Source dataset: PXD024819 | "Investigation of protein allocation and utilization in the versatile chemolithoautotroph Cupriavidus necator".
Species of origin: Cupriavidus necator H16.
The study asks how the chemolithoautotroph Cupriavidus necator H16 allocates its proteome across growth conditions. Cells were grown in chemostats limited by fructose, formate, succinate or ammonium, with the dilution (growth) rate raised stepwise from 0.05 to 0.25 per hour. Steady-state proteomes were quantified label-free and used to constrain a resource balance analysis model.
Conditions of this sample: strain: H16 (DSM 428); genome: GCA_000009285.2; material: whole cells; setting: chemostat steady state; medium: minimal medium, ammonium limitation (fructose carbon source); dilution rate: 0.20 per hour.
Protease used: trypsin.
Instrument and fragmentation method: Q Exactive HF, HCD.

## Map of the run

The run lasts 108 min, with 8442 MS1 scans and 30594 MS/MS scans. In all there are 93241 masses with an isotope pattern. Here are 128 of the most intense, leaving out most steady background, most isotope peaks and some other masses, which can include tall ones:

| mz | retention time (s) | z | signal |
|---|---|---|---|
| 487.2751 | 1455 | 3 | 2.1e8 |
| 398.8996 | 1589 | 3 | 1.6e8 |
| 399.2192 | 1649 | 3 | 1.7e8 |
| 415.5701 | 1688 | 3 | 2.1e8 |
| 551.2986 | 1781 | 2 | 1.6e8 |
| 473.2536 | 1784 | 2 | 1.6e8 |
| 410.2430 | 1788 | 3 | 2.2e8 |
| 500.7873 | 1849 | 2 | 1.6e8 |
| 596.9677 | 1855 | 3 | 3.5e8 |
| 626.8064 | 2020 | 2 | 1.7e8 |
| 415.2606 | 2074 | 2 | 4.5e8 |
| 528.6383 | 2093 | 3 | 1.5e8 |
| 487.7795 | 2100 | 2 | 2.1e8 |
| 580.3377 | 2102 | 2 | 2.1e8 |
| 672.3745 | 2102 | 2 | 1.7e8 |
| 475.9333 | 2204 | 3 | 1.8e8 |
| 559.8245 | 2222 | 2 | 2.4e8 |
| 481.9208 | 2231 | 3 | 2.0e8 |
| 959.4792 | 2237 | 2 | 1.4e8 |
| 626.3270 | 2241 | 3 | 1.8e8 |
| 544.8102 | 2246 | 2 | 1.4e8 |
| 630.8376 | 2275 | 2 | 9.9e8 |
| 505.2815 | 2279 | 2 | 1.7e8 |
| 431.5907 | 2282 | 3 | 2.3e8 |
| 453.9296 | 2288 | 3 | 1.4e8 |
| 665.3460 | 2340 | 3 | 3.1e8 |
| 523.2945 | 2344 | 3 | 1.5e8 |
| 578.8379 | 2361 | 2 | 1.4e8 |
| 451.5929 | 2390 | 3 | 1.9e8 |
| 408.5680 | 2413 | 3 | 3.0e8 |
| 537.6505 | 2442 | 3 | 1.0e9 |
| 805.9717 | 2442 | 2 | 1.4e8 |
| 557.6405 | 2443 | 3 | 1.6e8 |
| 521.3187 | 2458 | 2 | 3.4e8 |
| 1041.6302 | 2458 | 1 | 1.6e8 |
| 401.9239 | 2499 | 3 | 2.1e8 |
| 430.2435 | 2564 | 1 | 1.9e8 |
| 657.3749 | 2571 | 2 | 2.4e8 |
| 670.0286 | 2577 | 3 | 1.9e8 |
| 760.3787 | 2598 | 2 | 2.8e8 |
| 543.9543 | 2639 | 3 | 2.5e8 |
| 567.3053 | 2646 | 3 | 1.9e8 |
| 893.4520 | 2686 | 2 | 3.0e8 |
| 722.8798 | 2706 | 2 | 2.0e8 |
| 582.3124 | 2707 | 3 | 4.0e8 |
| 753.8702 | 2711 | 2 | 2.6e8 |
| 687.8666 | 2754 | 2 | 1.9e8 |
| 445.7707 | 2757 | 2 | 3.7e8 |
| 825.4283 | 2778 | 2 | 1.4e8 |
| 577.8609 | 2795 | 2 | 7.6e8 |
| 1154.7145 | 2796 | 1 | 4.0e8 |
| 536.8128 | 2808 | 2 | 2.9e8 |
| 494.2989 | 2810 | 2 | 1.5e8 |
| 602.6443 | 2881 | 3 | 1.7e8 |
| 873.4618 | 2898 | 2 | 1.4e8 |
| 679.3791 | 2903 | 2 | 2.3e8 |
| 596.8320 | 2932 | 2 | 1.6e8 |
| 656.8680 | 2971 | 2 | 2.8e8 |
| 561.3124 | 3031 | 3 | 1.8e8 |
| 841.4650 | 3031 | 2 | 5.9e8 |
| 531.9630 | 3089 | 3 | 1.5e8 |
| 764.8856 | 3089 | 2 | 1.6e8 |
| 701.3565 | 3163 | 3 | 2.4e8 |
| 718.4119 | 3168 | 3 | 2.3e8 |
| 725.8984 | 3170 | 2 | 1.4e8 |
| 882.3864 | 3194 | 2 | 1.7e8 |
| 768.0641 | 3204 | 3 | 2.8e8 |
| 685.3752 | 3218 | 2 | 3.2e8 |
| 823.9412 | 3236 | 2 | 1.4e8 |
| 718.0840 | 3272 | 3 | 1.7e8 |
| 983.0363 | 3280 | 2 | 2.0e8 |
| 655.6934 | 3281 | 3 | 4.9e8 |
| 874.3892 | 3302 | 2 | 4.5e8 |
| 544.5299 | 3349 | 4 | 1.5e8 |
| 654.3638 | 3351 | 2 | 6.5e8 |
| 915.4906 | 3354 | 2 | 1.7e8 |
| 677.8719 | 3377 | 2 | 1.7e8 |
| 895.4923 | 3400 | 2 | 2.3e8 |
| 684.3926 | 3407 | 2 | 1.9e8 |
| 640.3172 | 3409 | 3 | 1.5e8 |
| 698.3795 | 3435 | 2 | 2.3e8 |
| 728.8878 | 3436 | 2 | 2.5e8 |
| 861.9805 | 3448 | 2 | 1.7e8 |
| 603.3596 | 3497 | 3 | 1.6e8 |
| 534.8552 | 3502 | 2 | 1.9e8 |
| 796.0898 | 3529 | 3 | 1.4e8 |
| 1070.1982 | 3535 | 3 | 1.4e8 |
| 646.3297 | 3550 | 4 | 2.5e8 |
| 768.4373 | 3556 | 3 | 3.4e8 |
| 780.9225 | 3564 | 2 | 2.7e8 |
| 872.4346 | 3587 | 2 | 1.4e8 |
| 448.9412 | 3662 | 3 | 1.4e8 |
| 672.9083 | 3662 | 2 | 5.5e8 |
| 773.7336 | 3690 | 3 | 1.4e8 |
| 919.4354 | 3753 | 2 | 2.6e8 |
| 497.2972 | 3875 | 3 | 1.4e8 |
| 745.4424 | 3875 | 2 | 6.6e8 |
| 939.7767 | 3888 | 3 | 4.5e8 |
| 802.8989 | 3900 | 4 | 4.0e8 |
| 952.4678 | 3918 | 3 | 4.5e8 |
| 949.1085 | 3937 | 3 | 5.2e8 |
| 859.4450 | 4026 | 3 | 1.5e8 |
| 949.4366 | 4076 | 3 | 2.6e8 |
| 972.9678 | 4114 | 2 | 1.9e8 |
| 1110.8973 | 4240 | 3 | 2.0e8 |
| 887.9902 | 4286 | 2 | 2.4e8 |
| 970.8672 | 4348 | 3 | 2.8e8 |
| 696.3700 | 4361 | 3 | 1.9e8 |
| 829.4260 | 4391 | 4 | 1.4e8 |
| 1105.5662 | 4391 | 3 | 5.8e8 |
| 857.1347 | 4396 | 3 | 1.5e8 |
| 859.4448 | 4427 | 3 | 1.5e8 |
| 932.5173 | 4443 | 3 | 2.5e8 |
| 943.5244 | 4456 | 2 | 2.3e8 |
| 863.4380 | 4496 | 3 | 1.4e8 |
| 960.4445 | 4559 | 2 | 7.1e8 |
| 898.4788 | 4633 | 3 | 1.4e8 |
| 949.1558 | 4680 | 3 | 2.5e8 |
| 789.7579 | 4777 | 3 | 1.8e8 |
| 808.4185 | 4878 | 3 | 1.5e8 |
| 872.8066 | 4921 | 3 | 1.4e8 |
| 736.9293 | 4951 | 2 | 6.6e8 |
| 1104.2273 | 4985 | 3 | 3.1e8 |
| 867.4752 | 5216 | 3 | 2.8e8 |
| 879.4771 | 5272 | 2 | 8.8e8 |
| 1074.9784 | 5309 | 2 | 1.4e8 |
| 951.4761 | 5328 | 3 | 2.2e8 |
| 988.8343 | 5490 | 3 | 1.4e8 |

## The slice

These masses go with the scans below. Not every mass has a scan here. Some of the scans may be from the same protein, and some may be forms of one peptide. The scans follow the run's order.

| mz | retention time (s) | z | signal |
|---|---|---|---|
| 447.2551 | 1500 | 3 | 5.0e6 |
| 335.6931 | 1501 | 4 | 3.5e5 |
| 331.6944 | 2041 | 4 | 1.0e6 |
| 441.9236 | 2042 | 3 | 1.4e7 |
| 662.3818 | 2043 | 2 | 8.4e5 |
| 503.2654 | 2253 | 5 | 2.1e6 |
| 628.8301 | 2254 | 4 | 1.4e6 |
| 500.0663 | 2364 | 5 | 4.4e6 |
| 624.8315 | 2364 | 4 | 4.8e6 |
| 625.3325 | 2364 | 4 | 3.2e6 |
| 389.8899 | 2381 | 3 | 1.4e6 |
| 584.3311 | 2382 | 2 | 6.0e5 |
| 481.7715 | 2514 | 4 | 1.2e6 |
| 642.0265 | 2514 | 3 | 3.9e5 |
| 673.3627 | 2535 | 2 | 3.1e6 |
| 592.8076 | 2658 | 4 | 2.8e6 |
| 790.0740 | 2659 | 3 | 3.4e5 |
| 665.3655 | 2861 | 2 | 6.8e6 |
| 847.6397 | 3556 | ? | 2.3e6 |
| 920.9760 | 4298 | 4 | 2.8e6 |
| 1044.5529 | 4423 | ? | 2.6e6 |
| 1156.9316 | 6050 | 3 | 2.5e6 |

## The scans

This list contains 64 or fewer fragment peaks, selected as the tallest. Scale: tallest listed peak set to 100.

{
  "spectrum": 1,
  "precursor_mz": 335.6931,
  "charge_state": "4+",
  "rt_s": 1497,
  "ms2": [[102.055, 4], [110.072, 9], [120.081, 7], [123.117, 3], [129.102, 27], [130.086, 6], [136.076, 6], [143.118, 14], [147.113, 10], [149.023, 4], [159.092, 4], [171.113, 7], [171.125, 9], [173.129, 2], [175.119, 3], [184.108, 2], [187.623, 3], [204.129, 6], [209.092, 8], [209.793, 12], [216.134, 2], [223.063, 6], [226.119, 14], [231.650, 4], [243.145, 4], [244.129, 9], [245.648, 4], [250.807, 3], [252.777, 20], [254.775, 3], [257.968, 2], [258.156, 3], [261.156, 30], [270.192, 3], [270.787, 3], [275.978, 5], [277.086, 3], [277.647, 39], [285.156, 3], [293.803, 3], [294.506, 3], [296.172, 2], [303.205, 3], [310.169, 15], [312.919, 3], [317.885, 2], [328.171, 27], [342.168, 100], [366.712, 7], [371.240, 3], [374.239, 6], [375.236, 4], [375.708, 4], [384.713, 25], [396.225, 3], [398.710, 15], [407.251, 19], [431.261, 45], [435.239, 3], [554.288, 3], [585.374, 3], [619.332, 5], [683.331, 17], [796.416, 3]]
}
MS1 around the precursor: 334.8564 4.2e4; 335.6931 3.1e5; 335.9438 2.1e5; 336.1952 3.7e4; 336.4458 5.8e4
Peptide call: RLHM(+15.99)ELIGLNK
Reliability: confident
From: 4-hydroxy-tetrahydrodipicolinate synthase (dapA, Q0KCC6)
Annotation: 147.113 [y1 +K], 261.156 [y2 +N], 374.239 [y3 +L], 187.623 [y3++], 431.261 [y4 +G], 216.134 [y4++], 270.192 [b2 +RL], 407.251 [b3 +H], 204.129 [b3++], 554.288 [b4 +M(+15.99)], 277.647 [b4++], 683.331 [b5 +E], 342.168 [b5++], 796.416 [b6 +L], 398.710 [b6++], 129.102 [y1-H2O], 130.086 [y1-NH3], 243.145 [y2-H2O], 244.129 [y2-NH3], 619.332 [b5-CH4SO], 143.118 [int. IG-CO], 171.113 [int. IG], 277.086 [int. M(+15.99)E], 285.156 [int. GLN], 102.055 [immonium E], 110.072 [immonium H]

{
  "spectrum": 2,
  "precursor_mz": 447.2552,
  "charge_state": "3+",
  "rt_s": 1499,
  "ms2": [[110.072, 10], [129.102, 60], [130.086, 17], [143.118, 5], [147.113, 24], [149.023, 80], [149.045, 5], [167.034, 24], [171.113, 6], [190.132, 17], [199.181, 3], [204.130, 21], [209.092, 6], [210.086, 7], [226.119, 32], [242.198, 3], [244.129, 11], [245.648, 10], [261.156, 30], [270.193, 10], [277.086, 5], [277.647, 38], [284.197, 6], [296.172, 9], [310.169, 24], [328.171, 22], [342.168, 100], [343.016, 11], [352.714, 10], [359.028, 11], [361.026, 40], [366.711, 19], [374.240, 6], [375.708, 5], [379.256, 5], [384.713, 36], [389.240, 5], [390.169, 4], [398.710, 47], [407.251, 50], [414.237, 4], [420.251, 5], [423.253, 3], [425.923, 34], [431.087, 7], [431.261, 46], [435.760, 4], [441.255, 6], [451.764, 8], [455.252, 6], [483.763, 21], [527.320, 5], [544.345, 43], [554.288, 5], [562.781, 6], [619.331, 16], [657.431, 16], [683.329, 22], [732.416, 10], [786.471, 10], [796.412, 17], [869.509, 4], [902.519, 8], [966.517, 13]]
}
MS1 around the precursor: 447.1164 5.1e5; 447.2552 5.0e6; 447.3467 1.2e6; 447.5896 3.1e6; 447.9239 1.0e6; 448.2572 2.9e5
The same neutral mass as scan 1, at another charge and at about the same time. The peaks in common include that scan's b5, b5++, b6, b6++, y1, y2, y3 and y4.
Peptide call: RLHM(+15.99)ELIGLNK
Reliability: confident
From: 4-hydroxy-tetrahydrodipicolinate synthase (dapA, Q0KCC6)
Annotation: 147.113 [y1 +K], 261.156 [y2 +N], 374.240 [y3 +L], 431.261 [y4 +G], 544.345 [y5 +I], 657.431 [y6 +L], 786.471 [y7 +E], 270.193 [b2 +RL], 407.251 [b3 +H], 204.130 [b3++], 554.288 [b4 +M(+15.99)], 277.647 [b4++], 683.329 [b5 +E], 342.168 [b5++], 796.412 [b6 +L], 398.710 [b6++], 455.252 [b7++ +I], 966.517 [b8 +G], 483.763 [b8++], 129.102 [y1-H2O], 130.086 [y1-NH3], 244.129 [y2-NH3], 414.237 [y4-NH3], 527.320 [y5-NH3], 869.509 [y8-CH4SO], 389.240 [b3-H2O], 619.331 [b5-CH4SO], 732.416 [b6-CH4SO], 902.519 [b8-CH4SO], 242.198 [a2], 379.256 [a3], 425.923 [prec-CH4SO+++], 441.255 [prec-H2O+++], 143.118 [int. IG-CO], 171.113 [int. IG], 277.086 [int. M(+15.99)E], 284.197 [int. LIG], 390.169 [int. M(+15.99)EL], 110.072 [immonium H]

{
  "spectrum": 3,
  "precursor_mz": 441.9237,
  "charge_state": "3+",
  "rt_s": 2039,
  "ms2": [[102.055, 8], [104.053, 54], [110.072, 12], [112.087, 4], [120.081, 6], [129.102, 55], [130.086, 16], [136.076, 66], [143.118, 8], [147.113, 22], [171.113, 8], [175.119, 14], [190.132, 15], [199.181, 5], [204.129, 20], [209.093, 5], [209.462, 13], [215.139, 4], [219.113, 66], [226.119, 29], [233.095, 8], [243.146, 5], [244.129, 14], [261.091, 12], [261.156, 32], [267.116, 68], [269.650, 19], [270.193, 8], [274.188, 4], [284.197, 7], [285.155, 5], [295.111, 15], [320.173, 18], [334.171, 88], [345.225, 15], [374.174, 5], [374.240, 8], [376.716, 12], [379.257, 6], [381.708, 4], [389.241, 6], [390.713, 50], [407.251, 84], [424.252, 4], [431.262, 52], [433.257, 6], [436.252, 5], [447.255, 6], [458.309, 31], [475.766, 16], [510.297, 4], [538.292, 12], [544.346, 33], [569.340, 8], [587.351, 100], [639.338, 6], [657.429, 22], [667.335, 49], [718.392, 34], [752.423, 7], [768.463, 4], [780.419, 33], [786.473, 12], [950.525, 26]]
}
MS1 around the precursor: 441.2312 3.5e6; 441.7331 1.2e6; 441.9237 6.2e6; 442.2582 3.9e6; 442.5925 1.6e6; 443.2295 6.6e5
Compared with scan 1, the neutral mass is about 15.99 Da lighter. The peaks in common include that scan's b2, b3, b3++, y1, y2, y3 and y4. Shifted by that mass, divided by the ion's charge: scan 1's b4 to 538.292, b4++ to 269.650, b5 to 667.335, b5++ to 334.171, b6 to 780.419.
Peptide call: RLHMELIGLNK
Reliability: confident
From: 4-hydroxy-tetrahydrodipicolinate synthase (dapA, Q0KCC6)
Annotation: 147.113 [y1 +K], 261.156 [y2 +N], 374.240 [y3 +L], 431.262 [y4 +G], 544.346 [y5 +I], 657.429 [y6 +L], 786.473 [y7 +E], 270.193 [b2 +RL], 407.251 [b3 +H], 204.129 [b3++], 538.292 [b4 +M], 269.650 [b4++], 667.335 [b5 +E], 334.171 [b5++], 780.419 [b6 +L], 390.713 [b6++], 447.255 [b7++ +I], 950.525 [b8 +G], 475.766 [b8++], 129.102 [y1-H2O], 130.086 [y1-NH3], 243.146 [y2-H2O], 244.129 [y2-NH3], 768.463 [y7-H2O], 389.241 [b3-H2O], 381.708 [b6-H2O++], 379.257 [a3], 510.297 [a4], 639.338 [a5], 752.423 [a6], 436.252 [prec-NH3+++], 143.118 [int. IG-CO], 171.113 [int. IG], 233.095 [int. ME-CO], 261.091 [int. ME], 284.197 [int. LIG], 285.155 [int. GLN], 374.174 [int. MEL], 102.055 [immonium E], 104.053 [immonium M], 110.072 [immonium H], 112.087 [immonium R-NH3]
Further peaks fit a co-eluting peptide: YMELAVR (2+), giving 175.119 [y1], 274.188 [y2], 295.111 [b2], 345.225 [y3], 458.309 [y4], 587.351 [y5], 718.392 [y6]

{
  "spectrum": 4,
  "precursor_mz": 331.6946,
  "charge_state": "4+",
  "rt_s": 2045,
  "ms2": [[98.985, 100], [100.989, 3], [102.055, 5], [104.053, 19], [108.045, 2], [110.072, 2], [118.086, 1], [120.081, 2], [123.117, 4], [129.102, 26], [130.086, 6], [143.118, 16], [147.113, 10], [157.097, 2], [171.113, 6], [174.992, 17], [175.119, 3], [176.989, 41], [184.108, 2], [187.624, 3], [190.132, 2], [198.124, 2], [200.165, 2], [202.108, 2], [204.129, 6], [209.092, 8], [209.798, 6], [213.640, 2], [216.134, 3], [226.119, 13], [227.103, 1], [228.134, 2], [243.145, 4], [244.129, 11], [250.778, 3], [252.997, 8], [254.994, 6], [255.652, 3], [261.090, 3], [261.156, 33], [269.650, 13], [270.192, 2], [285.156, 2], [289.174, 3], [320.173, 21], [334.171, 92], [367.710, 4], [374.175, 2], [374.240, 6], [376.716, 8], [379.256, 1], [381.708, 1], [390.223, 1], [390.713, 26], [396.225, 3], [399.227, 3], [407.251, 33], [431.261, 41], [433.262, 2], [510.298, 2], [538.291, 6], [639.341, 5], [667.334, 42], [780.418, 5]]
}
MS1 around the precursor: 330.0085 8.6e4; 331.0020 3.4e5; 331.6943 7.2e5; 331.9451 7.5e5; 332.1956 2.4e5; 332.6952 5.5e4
Same neutral mass as scan 3, in a different charge state and at about the same time. Recurring here: that scan's b5, b5++, b6, b6++, y1, y2, y3 and y4.
Peptide call: RLHMELIGLNK
Reliability: confident
From: 4-hydroxy-tetrahydrodipicolinate synthase (dapA, Q0KCC6)
Annotation: 147.113 [y1 +K], 261.156 [y2 +N], 374.240 [y3 +L], 187.624 [y3++], 431.261 [y4 +G], 216.134 [y4++], 270.192 [b2 +RL], 407.251 [b3 +H], 204.129 [b3++], 538.291 [b4 +M], 269.650 [b4++], 667.334 [b5 +E], 334.171 [b5++], 780.418 [b6 +L], 390.713 [b6++], 129.102 [y1-H2O], 130.086 [y1-NH3], 243.145 [y2-H2O], 244.129 [y2-NH3], 390.223 [b3-NH3], 381.708 [b6-H2O++], 379.256 [a3], 510.298 [a4], 639.341 [a5], 143.118 [int. IG-CO], 171.113 [int. IG], 228.134 [int. LN], 261.090 [int. ME], 285.156 [int. GLN], 374.175 [int. MEL], 102.055 [immonium E], 104.053 [immonium M], 110.072 [immonium H]

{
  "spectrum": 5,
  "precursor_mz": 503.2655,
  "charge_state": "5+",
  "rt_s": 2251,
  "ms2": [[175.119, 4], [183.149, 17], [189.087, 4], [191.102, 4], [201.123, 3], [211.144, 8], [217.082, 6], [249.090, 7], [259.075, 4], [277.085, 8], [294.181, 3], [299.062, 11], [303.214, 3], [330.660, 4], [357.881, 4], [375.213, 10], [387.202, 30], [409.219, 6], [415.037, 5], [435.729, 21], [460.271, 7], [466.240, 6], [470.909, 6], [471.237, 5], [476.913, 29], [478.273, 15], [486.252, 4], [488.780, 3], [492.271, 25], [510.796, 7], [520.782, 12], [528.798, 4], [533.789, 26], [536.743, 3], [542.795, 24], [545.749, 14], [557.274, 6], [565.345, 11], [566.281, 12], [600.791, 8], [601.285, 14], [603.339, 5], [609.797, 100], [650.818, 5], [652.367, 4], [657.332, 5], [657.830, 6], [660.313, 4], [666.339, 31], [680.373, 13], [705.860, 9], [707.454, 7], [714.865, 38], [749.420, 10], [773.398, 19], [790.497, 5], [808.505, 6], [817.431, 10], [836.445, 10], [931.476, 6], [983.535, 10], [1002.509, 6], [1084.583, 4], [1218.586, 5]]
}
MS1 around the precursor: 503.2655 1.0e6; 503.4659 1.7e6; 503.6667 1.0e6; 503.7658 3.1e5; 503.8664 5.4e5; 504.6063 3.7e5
Peptide call: M(+15.99)EGGIRLPLTPLSEANHDYVRK
Reliability: confident
From: 4-hydroxy-tetrahydrodipicolinate synthase (dapA, Q0KCC6)
Annotation: 303.214 [y2 +RK], 565.345 [y4 +YV], 680.373 [y5 +D], 817.431 [y6 +H], 409.219 [y6++], 931.476 [y7 +N], 466.240 [y7++], 1002.509 [y8 +A], 566.281 [y9++ +E], 1218.586 [y10 +S], 609.797 [y10++], 666.339 [y11++ +L], 714.865 [y12++ +P], 476.913 [y12+++], 277.085 [b2 +M(+15.99)E], 660.313 [b6], 330.660 [b6++], 773.398 [b7 +L], 387.202 [b7++], 435.729 [b8++ +P], 983.535 [b9 +L], 492.271 [b9++], 1084.583 [b10 +T], 542.795 [b10++], 557.274 [y9-H2O++], 600.791 [y10-H2O++], 601.285 [y10-NH3++], 657.332 [y11-H2O++], 657.830 [y11-NH3++], 705.860 [y12-H2O++], 259.075 [b2-H2O], 533.789 [b10-H2O++], 249.090 [a2], 183.149 [int. LP-CO], 189.087 [int. SE-CO], 201.123 [int. LS], 211.144 [int. LP], 217.082 [int. SE]

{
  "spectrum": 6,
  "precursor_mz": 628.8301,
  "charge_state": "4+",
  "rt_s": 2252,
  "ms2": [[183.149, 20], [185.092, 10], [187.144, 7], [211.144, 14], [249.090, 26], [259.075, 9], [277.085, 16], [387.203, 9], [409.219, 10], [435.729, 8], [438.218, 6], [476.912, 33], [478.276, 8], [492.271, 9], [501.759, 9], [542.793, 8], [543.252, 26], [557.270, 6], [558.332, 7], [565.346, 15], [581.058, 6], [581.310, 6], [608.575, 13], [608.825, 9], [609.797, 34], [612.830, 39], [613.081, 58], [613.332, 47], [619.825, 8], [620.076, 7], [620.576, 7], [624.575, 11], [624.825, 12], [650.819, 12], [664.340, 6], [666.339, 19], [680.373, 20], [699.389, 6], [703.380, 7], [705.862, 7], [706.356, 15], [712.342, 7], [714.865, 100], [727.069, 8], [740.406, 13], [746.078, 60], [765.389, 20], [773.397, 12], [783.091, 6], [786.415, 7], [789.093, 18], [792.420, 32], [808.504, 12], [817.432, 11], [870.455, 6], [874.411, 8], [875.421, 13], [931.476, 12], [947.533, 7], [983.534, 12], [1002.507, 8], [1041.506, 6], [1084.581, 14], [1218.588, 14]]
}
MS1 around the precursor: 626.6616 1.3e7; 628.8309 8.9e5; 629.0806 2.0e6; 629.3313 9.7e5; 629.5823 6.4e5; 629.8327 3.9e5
Same neutral mass as scan 5, at another charge and at about the same time. Recurring here: that scan's y6++, y7, y8, y10, y10++, y11++, y12++ and y12+++.
Peptide call: M(+15.99)EGGIRLPLTPLSEANHDYVRK
Reliability: confident
From: 4-hydroxy-tetrahydrodipicolinate synthase (dapA, Q0KCC6)
Annotation: 565.346 [y4], 680.373 [y5 +D], 817.432 [y6 +H], 409.219 [y6++], 931.476 [y7 +N], 1002.507 [y8 +A], 501.759 [y8++], 1218.588 [y10 +SE], 609.797 [y10++], 666.339 [y11++ +L], 714.865 [y12++ +P], 476.912 [y12+++], 765.389 [y13++ +T], 727.069 [y19+++], 746.078 [y20+++ +G], 789.093 [y21+++ +E], 277.085 [b2 +M(+15.99)E], 773.397 [b7], 387.203 [b7++], 870.455 [b8 +P], 435.729 [b8++], 983.534 [b9 +L], 492.271 [b9++], 1084.581 [b10 +T], 542.793 [b10++], 557.270 [y9-H2O++], 705.862 [y12-H2O++], 706.356 [y12-NH3++], 259.075 [b2-H2O], 249.090 [a2], 612.830 [prec-CH4SO++++], 624.575 [prec-NH3++++], 183.149 [int. LP-CO], 211.144 [int. LP], 613.081 [prec-CH4SO++++ isotope], 613.332 [prec-CH4SO++++ 2nd isotope], 624.825 [prec-NH3++++ isotope]

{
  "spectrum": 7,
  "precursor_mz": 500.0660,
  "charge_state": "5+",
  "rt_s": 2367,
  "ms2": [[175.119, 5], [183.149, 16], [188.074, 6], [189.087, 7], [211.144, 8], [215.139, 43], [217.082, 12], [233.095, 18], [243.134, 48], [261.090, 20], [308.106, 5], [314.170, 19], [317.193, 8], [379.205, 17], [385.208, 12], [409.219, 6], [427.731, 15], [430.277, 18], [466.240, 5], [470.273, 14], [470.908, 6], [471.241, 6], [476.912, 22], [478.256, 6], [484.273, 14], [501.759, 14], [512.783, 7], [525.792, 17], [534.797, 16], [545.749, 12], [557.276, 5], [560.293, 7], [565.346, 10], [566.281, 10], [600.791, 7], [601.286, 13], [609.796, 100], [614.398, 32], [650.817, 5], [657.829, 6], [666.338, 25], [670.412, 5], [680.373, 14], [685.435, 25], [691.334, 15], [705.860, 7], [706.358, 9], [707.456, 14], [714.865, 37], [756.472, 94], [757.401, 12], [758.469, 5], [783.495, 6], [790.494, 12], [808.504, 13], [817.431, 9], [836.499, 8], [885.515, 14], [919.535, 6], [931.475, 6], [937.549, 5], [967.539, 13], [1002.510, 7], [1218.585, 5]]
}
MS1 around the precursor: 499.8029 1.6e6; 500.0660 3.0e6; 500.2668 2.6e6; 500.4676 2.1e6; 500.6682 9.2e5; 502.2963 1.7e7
Against scan 5, this peptide measures about 16.00 Da lighter. The peaks in common include scan 5's y7++, y8, y9++, y10, y10++, y11++, y12++ and y12+++. Shifted by that mass, divided by the ion's charge: scan 5's b2 to 261.090, b7 to 757.401, b7++ to 379.205, b8++ to 427.731, b9 to 967.539.
Peptide call: MEGGIRLPLTPLSEANHDYVRK
Reliability: confident
From: 4-hydroxy-tetrahydrodipicolinate synthase (dapA, Q0KCC6)
Annotation: 565.346 [y4], 680.373 [y5 +D], 817.431 [y6 +H], 409.219 [y6++], 931.475 [y7 +N], 466.240 [y7++], 1002.510 [y8 +A], 501.759 [y8++], 566.281 [y9++ +E], 1218.585 [y10 +S], 609.796 [y10++], 666.338 [y11++ +L], 714.865 [y12++ +P], 476.912 [y12+++], 261.090 [b2 +ME], 757.401 [b7], 379.205 [b7++], 427.731 [b8++ +P], 967.539 [b9 +L], 484.273 [b9++], 534.797 [b10++ +T], 557.276 [y9-H2O++], 600.791 [y10-H2O++], 601.286 [y10-NH3++], 657.829 [y11-NH3++], 705.860 [y12-H2O++], 706.358 [y12-NH3++], 525.792 [b10-H2O++], 233.095 [a2], 183.149 [int. LP-CO], 189.087 [int. SE-CO], 211.144 [int. LP], 215.139 [int. LT], 217.082 [int. SE]

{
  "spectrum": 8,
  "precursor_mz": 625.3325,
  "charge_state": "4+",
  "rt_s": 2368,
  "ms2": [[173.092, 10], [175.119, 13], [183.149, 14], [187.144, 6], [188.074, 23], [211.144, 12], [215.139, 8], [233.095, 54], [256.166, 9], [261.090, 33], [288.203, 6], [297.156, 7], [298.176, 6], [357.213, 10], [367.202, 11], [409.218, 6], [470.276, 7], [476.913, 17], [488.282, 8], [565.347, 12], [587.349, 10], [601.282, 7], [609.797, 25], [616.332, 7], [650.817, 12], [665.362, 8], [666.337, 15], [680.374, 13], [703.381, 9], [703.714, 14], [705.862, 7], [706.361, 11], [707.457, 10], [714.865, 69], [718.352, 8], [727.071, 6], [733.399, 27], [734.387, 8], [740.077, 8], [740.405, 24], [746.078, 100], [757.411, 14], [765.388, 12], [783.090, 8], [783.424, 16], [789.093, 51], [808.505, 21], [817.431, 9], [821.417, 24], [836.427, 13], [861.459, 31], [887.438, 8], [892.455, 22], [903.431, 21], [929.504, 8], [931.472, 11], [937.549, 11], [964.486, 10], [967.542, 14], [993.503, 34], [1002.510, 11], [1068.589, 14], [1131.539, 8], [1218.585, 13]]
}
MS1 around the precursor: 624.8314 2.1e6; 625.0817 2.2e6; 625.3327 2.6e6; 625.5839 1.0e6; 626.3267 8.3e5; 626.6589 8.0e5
Peptide call: MEGGIRLPLTPLSEANHDYVRK as its M+2 isotope
Reliability: confident
From: 4-hydroxy-tetrahydrodipicolinate synthase (dapA, Q0KCC6)
Annotation: 565.347 [y4], 680.374 [y5 +D], 817.431 [y6 +H], 409.218 [y6++], 931.472 [y7 +N], 1002.510 [y8 +A], 1218.585 [y10 +SE], 609.797 [y10++], 666.337 [y11++ +L], 714.865 [y12++ +P], 476.913 [y12+++], 765.388 [y13++ +T], 727.071 [y19+++], 746.078 [y20+++ +G], 789.093 [y21+++ +E], 261.090 [b2 +ME], 757.411 [b7], 967.542 [b9 +PL], 1068.589 [b10 +T], 783.424 [b15++], 601.282 [y10-NH3++], 705.862 [y12-H2O++], 861.459 [y15-H2O++], 233.095 [a2], 183.149 [int. LP-CO], 187.144 [int. LT-CO], 211.144 [int. LP], 215.139 [int. LT], 298.176 [int. PLS], 706.361 [y12-H2O++ isotope]

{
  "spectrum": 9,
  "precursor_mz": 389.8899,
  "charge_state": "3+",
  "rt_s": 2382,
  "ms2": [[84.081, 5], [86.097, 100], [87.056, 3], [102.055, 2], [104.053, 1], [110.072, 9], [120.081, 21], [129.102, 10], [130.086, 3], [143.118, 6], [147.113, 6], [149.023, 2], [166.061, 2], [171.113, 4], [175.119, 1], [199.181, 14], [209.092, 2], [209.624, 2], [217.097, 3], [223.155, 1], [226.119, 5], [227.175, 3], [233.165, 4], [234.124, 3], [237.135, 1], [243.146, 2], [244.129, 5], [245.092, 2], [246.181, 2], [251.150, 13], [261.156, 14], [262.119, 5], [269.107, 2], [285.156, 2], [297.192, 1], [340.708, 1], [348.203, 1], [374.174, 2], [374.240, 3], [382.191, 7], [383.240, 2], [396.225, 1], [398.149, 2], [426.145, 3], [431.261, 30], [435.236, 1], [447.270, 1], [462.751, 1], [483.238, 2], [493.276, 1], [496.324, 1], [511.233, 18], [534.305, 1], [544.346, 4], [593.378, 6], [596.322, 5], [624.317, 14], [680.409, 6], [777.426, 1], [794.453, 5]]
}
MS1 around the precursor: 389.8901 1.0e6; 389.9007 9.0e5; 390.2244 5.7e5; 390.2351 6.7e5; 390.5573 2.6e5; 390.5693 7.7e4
Compared with scan 3, the neutral mass is about 156.10 Da lighter. Shared peaks include scan 3's y1, y2, y3, y4 and y5. Shifted by that mass: scan 3's b3 to 251.150 (b2 here), b4 to 382.191 (b3 here), b5 to 511.233 (b4 here), b6 to 624.317 (b5 here).
Peptide call: LHMELIGLNK
Reliability: confident
From: 4-hydroxy-tetrahydrodipicolinate synthase (dapA, Q0KCC6)
Annotation: 147.113 [y1 +K], 261.156 [y2 +N], 374.240 [y3 +L], 431.261 [y4 +G], 544.346 [y5 +I], 251.150 [b2 +LH], 382.191 [b3 +M], 511.233 [b4 +E], 624.317 [b5 +L], 129.102 [y1-H2O], 130.086 [y1-NH3], 243.146 [y2-H2O], 244.129 [y2-NH3], 223.155 [a2], 483.238 [a4], 596.322 [a5], 143.118 [int. IG-CO], 171.113 [int. IG], 269.107 [int. HM], 285.156 [int. GLN], 374.174 [int. MEL], 398.149 [int. HME], 84.081 [immonium K-NH3], 86.097 [immonium L/I], 87.056 [immonium N], 102.055 [immonium E], 104.053 [immonium M], 110.072 [immonium H]
Further peaks fit a co-eluting peptide: LLFNSPLHVK (3+), giving 227.175 [b2], 246.181 [y2], 383.240 [y3], 496.324 [y4], 593.378 [y5], 680.409 [y6], 794.453 [y7]

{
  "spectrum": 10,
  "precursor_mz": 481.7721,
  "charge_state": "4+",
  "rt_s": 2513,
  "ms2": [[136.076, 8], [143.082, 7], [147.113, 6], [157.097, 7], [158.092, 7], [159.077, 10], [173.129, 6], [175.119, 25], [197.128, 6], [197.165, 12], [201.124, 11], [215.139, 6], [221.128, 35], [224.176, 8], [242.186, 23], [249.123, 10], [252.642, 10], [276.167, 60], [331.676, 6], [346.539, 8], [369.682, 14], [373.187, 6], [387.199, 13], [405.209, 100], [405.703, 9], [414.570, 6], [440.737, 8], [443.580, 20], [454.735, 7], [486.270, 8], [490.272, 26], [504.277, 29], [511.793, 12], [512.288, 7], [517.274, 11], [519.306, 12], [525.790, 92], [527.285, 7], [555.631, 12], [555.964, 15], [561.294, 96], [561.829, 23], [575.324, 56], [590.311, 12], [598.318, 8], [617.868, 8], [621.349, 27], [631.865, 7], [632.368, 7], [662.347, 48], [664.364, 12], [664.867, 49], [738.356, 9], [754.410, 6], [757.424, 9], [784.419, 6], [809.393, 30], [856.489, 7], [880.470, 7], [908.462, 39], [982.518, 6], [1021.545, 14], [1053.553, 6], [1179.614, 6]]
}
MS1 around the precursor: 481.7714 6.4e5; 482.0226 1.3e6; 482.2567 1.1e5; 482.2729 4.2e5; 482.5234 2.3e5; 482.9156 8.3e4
Peptide call: KLPGFALHDAVLTGVETR
Reliability: confident
From: NAD(P)/FAD-dependent oxidoreductase (H16_A0972, Q0KD06)
Annotation: 175.119 [y1 +R], 276.167 [y2 +T], 405.209 [y3 +E], 504.277 [y4 +V], 252.642 [y4++], 561.294 [y5 +G], 662.347 [y6 +T], 331.676 [y6++], 242.186 [b2 +KL], 490.272 [b9++], 525.790 [b10++ +A], 575.324 [b11++ +V], 631.865 [b12++ +L], 158.092 [y1-NH3], 387.199 [y3-H2O], 486.270 [y4-H2O], 757.424 [y7-H2O], 856.489 [y8-H2O], 1179.614 [y11-H2O], 590.311 [y11-H2O++], 784.419 [y15-H2O++], 224.176 [b2-H2O], 517.274 [b10-NH3++], 157.097 [int. GV], 159.077 [int. TG], 197.128 [int. LT-H2O], 215.139 [int. LT], 373.187 [int. PGFA], 632.368 [b12++ isotope]

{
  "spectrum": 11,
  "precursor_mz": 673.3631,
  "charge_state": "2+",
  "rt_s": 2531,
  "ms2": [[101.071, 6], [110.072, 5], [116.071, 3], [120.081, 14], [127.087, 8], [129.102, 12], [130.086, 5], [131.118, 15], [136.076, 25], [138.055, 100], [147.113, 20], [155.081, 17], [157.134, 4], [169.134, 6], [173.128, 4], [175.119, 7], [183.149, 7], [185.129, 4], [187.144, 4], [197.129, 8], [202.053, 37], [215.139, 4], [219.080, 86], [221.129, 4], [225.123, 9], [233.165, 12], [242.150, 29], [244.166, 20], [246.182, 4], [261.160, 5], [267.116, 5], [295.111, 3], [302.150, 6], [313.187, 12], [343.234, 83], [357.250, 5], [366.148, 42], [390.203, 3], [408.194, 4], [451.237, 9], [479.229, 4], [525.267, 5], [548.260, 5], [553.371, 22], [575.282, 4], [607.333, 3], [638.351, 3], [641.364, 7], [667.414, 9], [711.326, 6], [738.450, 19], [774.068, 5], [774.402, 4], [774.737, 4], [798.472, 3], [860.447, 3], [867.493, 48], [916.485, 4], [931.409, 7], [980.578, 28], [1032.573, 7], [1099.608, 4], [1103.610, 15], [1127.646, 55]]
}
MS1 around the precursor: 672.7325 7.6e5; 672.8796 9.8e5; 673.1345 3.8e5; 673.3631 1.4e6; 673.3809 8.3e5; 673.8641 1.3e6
Peptide call: AM(+15.99)FIEANPIPVK
Reliability: confident
From: 4-hydroxy-tetrahydrodipicolinate synthase (dapA, Q0KCC6)
Annotation: 147.113 [y1 +K], 246.182 [y2 +V], 343.234 [y3 +P], 553.371 [y5 +PI], 667.414 [y6 +N], 738.450 [y7 +A], 867.493 [y8 +E], 980.578 [y9 +I], 1127.646 [y10 +F], 219.080 [b2 +AM(+15.99)], 366.148 [b3 +F], 479.229 [b4 +I], 129.102 [y1-H2O], 130.086 [y1-NH3], 155.081 [b2-CH4SO], 302.150 [b3-CH4SO], 451.237 [a4], 641.364 [prec-CH4SO++], 169.134 [int. PV-CO], 197.129 [int. PV], 233.165 [int. FI-CO], 261.160 [int. FI], 267.116 [int. M(+15.99)F-CO], 295.111 [int. M(+15.99)F], 390.203 [int. FIE], 408.194 [int. M(+15.99)FI], 120.081 [immonium F]

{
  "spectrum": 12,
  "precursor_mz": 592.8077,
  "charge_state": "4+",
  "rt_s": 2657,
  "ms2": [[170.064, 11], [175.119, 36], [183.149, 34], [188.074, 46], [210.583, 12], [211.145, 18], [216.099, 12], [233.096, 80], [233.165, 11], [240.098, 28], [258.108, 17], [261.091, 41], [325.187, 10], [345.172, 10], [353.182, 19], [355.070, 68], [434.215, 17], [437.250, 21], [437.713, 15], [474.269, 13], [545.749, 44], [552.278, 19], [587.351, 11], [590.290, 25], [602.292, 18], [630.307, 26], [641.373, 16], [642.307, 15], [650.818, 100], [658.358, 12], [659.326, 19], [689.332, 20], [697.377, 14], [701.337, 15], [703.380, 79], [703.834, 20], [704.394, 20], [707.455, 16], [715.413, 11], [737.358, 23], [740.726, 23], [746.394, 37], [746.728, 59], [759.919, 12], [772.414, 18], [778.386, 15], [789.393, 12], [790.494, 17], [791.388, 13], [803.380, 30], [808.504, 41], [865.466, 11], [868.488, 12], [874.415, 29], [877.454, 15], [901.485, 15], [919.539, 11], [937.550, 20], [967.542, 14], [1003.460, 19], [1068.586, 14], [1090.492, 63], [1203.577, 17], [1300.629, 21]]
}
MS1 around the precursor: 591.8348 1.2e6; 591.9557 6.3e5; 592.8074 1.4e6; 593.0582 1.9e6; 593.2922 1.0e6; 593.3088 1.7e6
Against scan 7, this peptide measures about 128.09 Da lighter. Recurring here: that scan's b2 and b9. Shifted by that mass, divided by the ion's charge: that scan's y4 to 437.250 (y3 here), y5 to 552.278 (y4 here), y6 to 689.332 (y5 here), y6++ to 345.172 (y5++ here), y7 to 803.380 (y6 here).
Peptide call: MEGGIRLPLTPLSEANHDYVR
Reliability: confident
From: 4-hydroxy-tetrahydrodipicolinate synthase (dapA, Q0KCC6)
Annotation: 175.119 [y1 +R], 437.250 [y3 +YV], 552.278 [y4 +D], 689.332 [y5 +H], 345.172 [y5++], 803.380 [y6 +N], 874.415 [y7 +A], 437.713 [y7++], 1003.460 [y8 +E], 1090.492 [y9 +S], 545.749 [y9++], 1203.577 [y10 +L], 602.292 [y10++], 1300.629 [y11 +P], 650.818 [y11++], 434.215 [y11+++], 701.337 [y12++ +T], 703.380 [y19+++], 746.394 [y20+++ +E], 261.091 [b2 +ME], 967.542 [b9], 1068.586 [b10 +T], 642.307 [y11-NH3++], 233.096 [a2], 183.149 [int. LP-CO], 211.145 [int. LP], 746.728 [y20+++ isotope]

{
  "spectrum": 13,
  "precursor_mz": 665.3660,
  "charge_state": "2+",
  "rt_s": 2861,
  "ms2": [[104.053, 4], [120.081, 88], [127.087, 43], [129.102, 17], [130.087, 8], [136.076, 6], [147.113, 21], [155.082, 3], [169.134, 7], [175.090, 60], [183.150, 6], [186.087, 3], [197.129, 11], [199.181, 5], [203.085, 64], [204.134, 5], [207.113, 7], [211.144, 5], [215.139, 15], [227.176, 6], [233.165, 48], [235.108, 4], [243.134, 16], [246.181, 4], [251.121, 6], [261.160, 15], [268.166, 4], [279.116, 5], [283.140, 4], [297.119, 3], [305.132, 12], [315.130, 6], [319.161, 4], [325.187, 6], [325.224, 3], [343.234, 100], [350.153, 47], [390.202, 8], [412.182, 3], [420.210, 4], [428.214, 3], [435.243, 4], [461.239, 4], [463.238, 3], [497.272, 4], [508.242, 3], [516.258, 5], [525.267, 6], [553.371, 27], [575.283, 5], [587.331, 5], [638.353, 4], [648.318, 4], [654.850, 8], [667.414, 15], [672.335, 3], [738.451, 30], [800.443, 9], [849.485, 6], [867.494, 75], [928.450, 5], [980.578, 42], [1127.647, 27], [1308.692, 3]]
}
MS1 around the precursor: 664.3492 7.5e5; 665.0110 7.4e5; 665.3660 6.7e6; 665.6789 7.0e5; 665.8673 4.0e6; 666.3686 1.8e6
Compared with scan 11, this peptide measures about 15.99 Da lighter. Recurring here: scan 11's y2, y3, y5, y6, y7, y8, y9 and y10. Shifted by that mass: scan 11's b2 to 203.085, b3 to 350.153, b4 to 463.238.
Peptide call: AMFIEANPIPVK
Reliability: confident
From: 4-hydroxy-tetrahydrodipicolinate synthase (dapA, Q0KCC6)
Annotation: 147.113 [y1 +K], 246.181 [y2 +V], 343.234 [y3 +P], 553.371 [y5 +PI], 667.414 [y6 +N], 738.451 [y7 +A], 867.494 [y8 +E], 980.578 [y9 +I], 1127.647 [y10 +F], 203.085 [b2 +AM], 350.153 [b3 +F], 463.238 [b4 +I], 129.102 [y1-H2O], 130.087 [y1-NH3], 325.224 [y3-H2O], 849.485 [y8-H2O], 175.090 [a2], 435.243 [a4], 169.134 [int. PV-CO], 183.150 [int. PI-CO], 186.087 [int. AN], 197.129 [int. PV], 211.144 [int. PI], 215.139 [int. IE-CO], 233.165 [int. FI-CO], 243.134 [int. IE], 251.121 [int. MF-CO], 261.160 [int. FI], 279.116 [int. MF], 283.140 [int. ANP], 297.119 [int. EAN-H2O], 315.130 [int. EAN], 325.187 [int. NPI], 390.202 [int. FIE], 412.182 [int. EANP], 428.214 [int. IEAN], 461.239 [int. FIEA], 104.053 [immonium M], 120.081 [immonium F]

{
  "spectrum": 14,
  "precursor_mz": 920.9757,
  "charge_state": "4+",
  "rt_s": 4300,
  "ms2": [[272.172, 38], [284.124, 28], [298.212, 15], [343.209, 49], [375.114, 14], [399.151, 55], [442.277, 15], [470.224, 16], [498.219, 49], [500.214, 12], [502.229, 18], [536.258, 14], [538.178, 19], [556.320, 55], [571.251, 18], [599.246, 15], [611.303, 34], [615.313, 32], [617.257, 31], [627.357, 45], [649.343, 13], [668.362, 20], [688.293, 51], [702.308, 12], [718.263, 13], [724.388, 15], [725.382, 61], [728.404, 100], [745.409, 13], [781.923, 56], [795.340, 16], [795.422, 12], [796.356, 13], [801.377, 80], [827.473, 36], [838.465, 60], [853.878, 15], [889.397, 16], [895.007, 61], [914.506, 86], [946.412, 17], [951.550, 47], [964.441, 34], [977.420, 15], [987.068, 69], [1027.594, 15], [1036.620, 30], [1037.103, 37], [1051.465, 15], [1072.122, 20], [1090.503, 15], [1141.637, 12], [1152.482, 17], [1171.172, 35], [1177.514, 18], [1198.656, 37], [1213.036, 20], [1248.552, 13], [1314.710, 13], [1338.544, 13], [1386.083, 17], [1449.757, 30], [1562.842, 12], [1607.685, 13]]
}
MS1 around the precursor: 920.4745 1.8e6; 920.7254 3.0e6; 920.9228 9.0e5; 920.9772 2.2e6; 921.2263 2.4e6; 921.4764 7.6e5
Peptide call: DAPEGFAIYSGDDPTAVALILLGGHGNISVTANVAPR as its M+2 isotope
Reliability: confident
From: 4-hydroxy-tetrahydrodipicolinate synthase (dapA, Q0KCC6)
Annotation: 272.172 [y2 +PR], 343.209 [y3 +A], 442.277 [y4 +V], 556.320 [y5 +N], 627.357 [y6 +A], 728.404 [y7 +T], 827.473 [y8 +V], 914.506 [y9 +S], 1027.594 [y10 +I], 1141.637 [y11 +N], 1198.656 [y12 +G], 668.362 [y13++ +H], 1449.757 [y15 +GG], 725.382 [y15++], 1562.842 [y16 +L], 781.923 [y16++], 838.465 [y17++ +L], 895.007 [y18++ +I], 951.550 [y19++ +L], 987.068 [y20++ +A], 1072.122 [y22++ +AV], 1171.172 [y24++ +PT], 1314.710 [y27++ +GDD], 284.124 [b3 +DAP], 617.257 [b6 +EGF], 688.293 [b7 +A], 801.377 [b8 +I], 964.441 [b9 +Y], 1051.465 [b10 +S], 1338.544 [b13 +GDD], 1607.685 [b16 +PTA], 599.246 [b6-H2O], 298.212 [int. ALI], 375.114 [int. SGDD], 502.229 [int. PEGFA], 615.313 [int. PEGFAI]

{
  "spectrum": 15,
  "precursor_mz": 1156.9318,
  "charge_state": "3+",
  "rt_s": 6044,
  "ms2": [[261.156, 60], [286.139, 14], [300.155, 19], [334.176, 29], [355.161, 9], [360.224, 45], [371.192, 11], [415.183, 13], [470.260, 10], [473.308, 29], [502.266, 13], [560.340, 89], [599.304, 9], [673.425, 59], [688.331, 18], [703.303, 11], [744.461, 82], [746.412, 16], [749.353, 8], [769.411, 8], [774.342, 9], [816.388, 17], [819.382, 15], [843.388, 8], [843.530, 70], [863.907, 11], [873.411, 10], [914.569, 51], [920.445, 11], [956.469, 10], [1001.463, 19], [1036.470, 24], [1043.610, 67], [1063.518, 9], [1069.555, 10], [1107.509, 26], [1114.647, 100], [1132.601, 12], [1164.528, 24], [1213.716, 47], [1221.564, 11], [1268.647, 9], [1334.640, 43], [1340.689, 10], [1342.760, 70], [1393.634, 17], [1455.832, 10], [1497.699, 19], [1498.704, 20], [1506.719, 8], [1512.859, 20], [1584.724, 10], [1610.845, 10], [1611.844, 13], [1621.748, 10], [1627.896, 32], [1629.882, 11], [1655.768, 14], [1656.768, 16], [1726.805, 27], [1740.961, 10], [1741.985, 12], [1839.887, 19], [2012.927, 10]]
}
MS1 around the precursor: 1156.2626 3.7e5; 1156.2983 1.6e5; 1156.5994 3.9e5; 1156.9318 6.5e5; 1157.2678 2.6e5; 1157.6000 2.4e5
Peptide call: GLYPAGEGAGYAGGIYSAAIDGIEVAEAVALSIVGGK as its M+2 isotope
Reliability: confident
From: NAD(P)/FAD-dependent oxidoreductase (H16_A0972, Q0KD06)
Annotation: 261.156 [y3 +GGK], 360.224 [y4 +V], 473.308 [y5 +I], 560.340 [y6 +S], 673.425 [y7 +L], 744.461 [y8 +A], 843.530 [y9 +V], 914.569 [y10 +A], 1043.610 [y11 +E], 1114.647 [y12 +A], 1213.716 [y13 +V], 1342.760 [y14 +E], 1455.832 [y15 +I], 1512.859 [y16 +G], 1627.896 [y17 +D], 1740.961 [y18 +I], 334.176 [b3 +GLY], 502.266 [b5 +PA], 688.331 [b7 +GE], 816.388 [b9 +GA], 873.411 [b10 +G], 1036.470 [b11 +Y], 1107.509 [b12 +A], 1164.528 [b13 +G], 1221.564 [b14 +G], 1334.640 [b15 +I], 1497.699 [b16 +Y], 1584.724 [b17 +S], 1655.768 [b18 +A], 1726.805 [b19 +A], 1839.887 [b20 +I], 286.139 [int. IDG], 300.155 [int. AID], 355.161 [int. PAGE], 371.192 [int. AAID], 415.183 [int. DGIE], 1498.704 [b16 isotope], 1656.768 [b18 isotope]

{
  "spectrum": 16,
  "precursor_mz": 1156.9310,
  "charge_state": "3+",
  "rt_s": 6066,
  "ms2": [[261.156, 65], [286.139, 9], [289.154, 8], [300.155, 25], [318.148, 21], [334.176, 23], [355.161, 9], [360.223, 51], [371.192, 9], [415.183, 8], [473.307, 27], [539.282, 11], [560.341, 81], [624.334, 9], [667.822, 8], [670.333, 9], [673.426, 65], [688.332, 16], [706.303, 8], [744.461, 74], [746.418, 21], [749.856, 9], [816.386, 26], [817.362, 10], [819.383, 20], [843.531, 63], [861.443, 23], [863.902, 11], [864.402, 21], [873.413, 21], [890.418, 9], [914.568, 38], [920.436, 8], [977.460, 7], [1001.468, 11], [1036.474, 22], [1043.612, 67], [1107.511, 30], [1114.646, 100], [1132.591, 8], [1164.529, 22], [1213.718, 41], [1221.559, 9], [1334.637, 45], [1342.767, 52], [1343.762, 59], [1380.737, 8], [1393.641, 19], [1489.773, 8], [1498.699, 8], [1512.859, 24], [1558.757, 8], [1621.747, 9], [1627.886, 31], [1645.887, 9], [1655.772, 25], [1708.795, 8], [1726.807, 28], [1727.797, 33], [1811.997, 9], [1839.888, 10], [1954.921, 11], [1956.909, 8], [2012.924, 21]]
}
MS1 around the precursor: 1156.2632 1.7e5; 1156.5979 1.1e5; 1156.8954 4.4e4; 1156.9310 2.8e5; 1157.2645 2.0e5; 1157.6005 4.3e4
Peptide call: GLYPAGEGAGYAGGIYSAAIDGIEVAEAVALSIVGGK as its M+2 isotope
Reliability: confident
From: NAD(P)/FAD-dependent oxidoreductase (H16_A0972, Q0KD06)
Annotation: 261.156 [y3 +GGK], 360.223 [y4 +V], 473.307 [y5 +I], 560.341 [y6 +S], 673.426 [y7 +L], 744.461 [y8 +A], 843.531 [y9 +V], 914.568 [y10 +A], 1043.612 [y11 +E], 1114.646 [y12 +A], 1213.718 [y13 +V], 1342.767 [y14 +E], 1512.859 [y16 +GI], 1627.886 [y17 +D], 1811.997 [y19 +AI], 334.176 [b3 +GLY], 688.332 [b7], 816.386 [b9 +GA], 873.413 [b10 +G], 1036.474 [b11 +Y], 1107.511 [b12 +A], 1164.529 [b13 +G], 1221.559 [b14 +G], 1334.637 [b15 +I], 1655.772 [b18 +YSA], 1726.807 [b19 +A], 1839.888 [b20 +I], 1954.921 [b21 +D], 1708.795 [b19-H2O], 286.139 [int. IDG], 300.155 [int. AID], 355.161 [int. PAGE], 371.192 [int. AAID], 415.183 [int. DGIE], 1343.762 [y14 isotope], 1727.797 [b19 isotope]

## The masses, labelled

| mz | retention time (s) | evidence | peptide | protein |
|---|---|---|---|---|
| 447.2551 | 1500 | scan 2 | RLHM(+15.99)ELIGLNK | dapA |
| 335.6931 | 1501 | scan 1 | RLHM(+15.99)ELIGLNK | dapA |
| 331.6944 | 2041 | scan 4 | RLHMELIGLNK | dapA |
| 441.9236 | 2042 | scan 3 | RLHMELIGLNK | dapA |
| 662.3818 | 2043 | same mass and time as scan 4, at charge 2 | RLHMELIGLNK | dapA |
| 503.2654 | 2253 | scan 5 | M(+15.99)EGGIRLPLTPLSEANHDYVRK | dapA |
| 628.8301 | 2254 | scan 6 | M(+15.99)EGGIRLPLTPLSEANHDYVRK | dapA |
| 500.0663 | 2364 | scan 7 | MEGGIRLPLTPLSEANHDYVRK | dapA |
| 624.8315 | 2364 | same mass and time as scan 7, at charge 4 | MEGGIRLPLTPLSEANHDYVRK | dapA |
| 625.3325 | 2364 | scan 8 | MEGGIRLPLTPLSEANHDYVRK as its M+2 isotope | dapA |
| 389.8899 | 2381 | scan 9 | LHMELIGLNK | dapA |
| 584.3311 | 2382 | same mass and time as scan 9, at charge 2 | LHMELIGLNK | dapA |
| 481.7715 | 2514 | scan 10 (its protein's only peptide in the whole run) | KLPGFALHDAVLTGVETR | NAD(P)/FAD-dependent oxidoreductase (Q0KD06) (rests on one peptide) |
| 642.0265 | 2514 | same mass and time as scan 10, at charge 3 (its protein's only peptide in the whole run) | KLPGFALHDAVLTGVETR | NAD(P)/FAD-dependent oxidoreductase (Q0KD06) (rests on one peptide) |
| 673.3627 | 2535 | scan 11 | AM(+15.99)FIEANPIPVK | dapA |
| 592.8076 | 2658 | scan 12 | MEGGIRLPLTPLSEANHDYVR | dapA |
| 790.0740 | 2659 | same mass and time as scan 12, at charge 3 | MEGGIRLPLTPLSEANHDYVR | dapA |
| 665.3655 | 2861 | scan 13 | AMFIEANPIPVK | dapA |
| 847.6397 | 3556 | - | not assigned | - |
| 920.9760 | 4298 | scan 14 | DAPEGFAIYSGDDPTAVALILLGGHGNISVTANVAPR as its M+2 isotope | dapA |
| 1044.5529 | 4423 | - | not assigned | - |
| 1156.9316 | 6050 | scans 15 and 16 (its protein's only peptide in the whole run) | GLYPAGEGAGYAGGIYSAAIDGIEVAEAVALSIVGGK as its M+2 isotope | NAD(P)/FAD-dependent oxidoreductase (Q0KD06) (rests on one peptide) |

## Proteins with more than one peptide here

- Scans 1, 2, 3, 4, 5, 6, 7, 8, 9, 11, 12, 13 and 14: 6 peptides of 4-hydroxy-tetrahydrodipicolinate synthase (dapA, Q0KCC6). These scans cover residues 178-214, 233-255 and 264-285 of its 294 residues.
- Scans 10, 15 and 16: 2 peptides of NAD(P)/FAD-dependent oxidoreductase (H16_A0972, Q0KD06). These scans cover residues 465-482 and 503-539 of its 541 residues.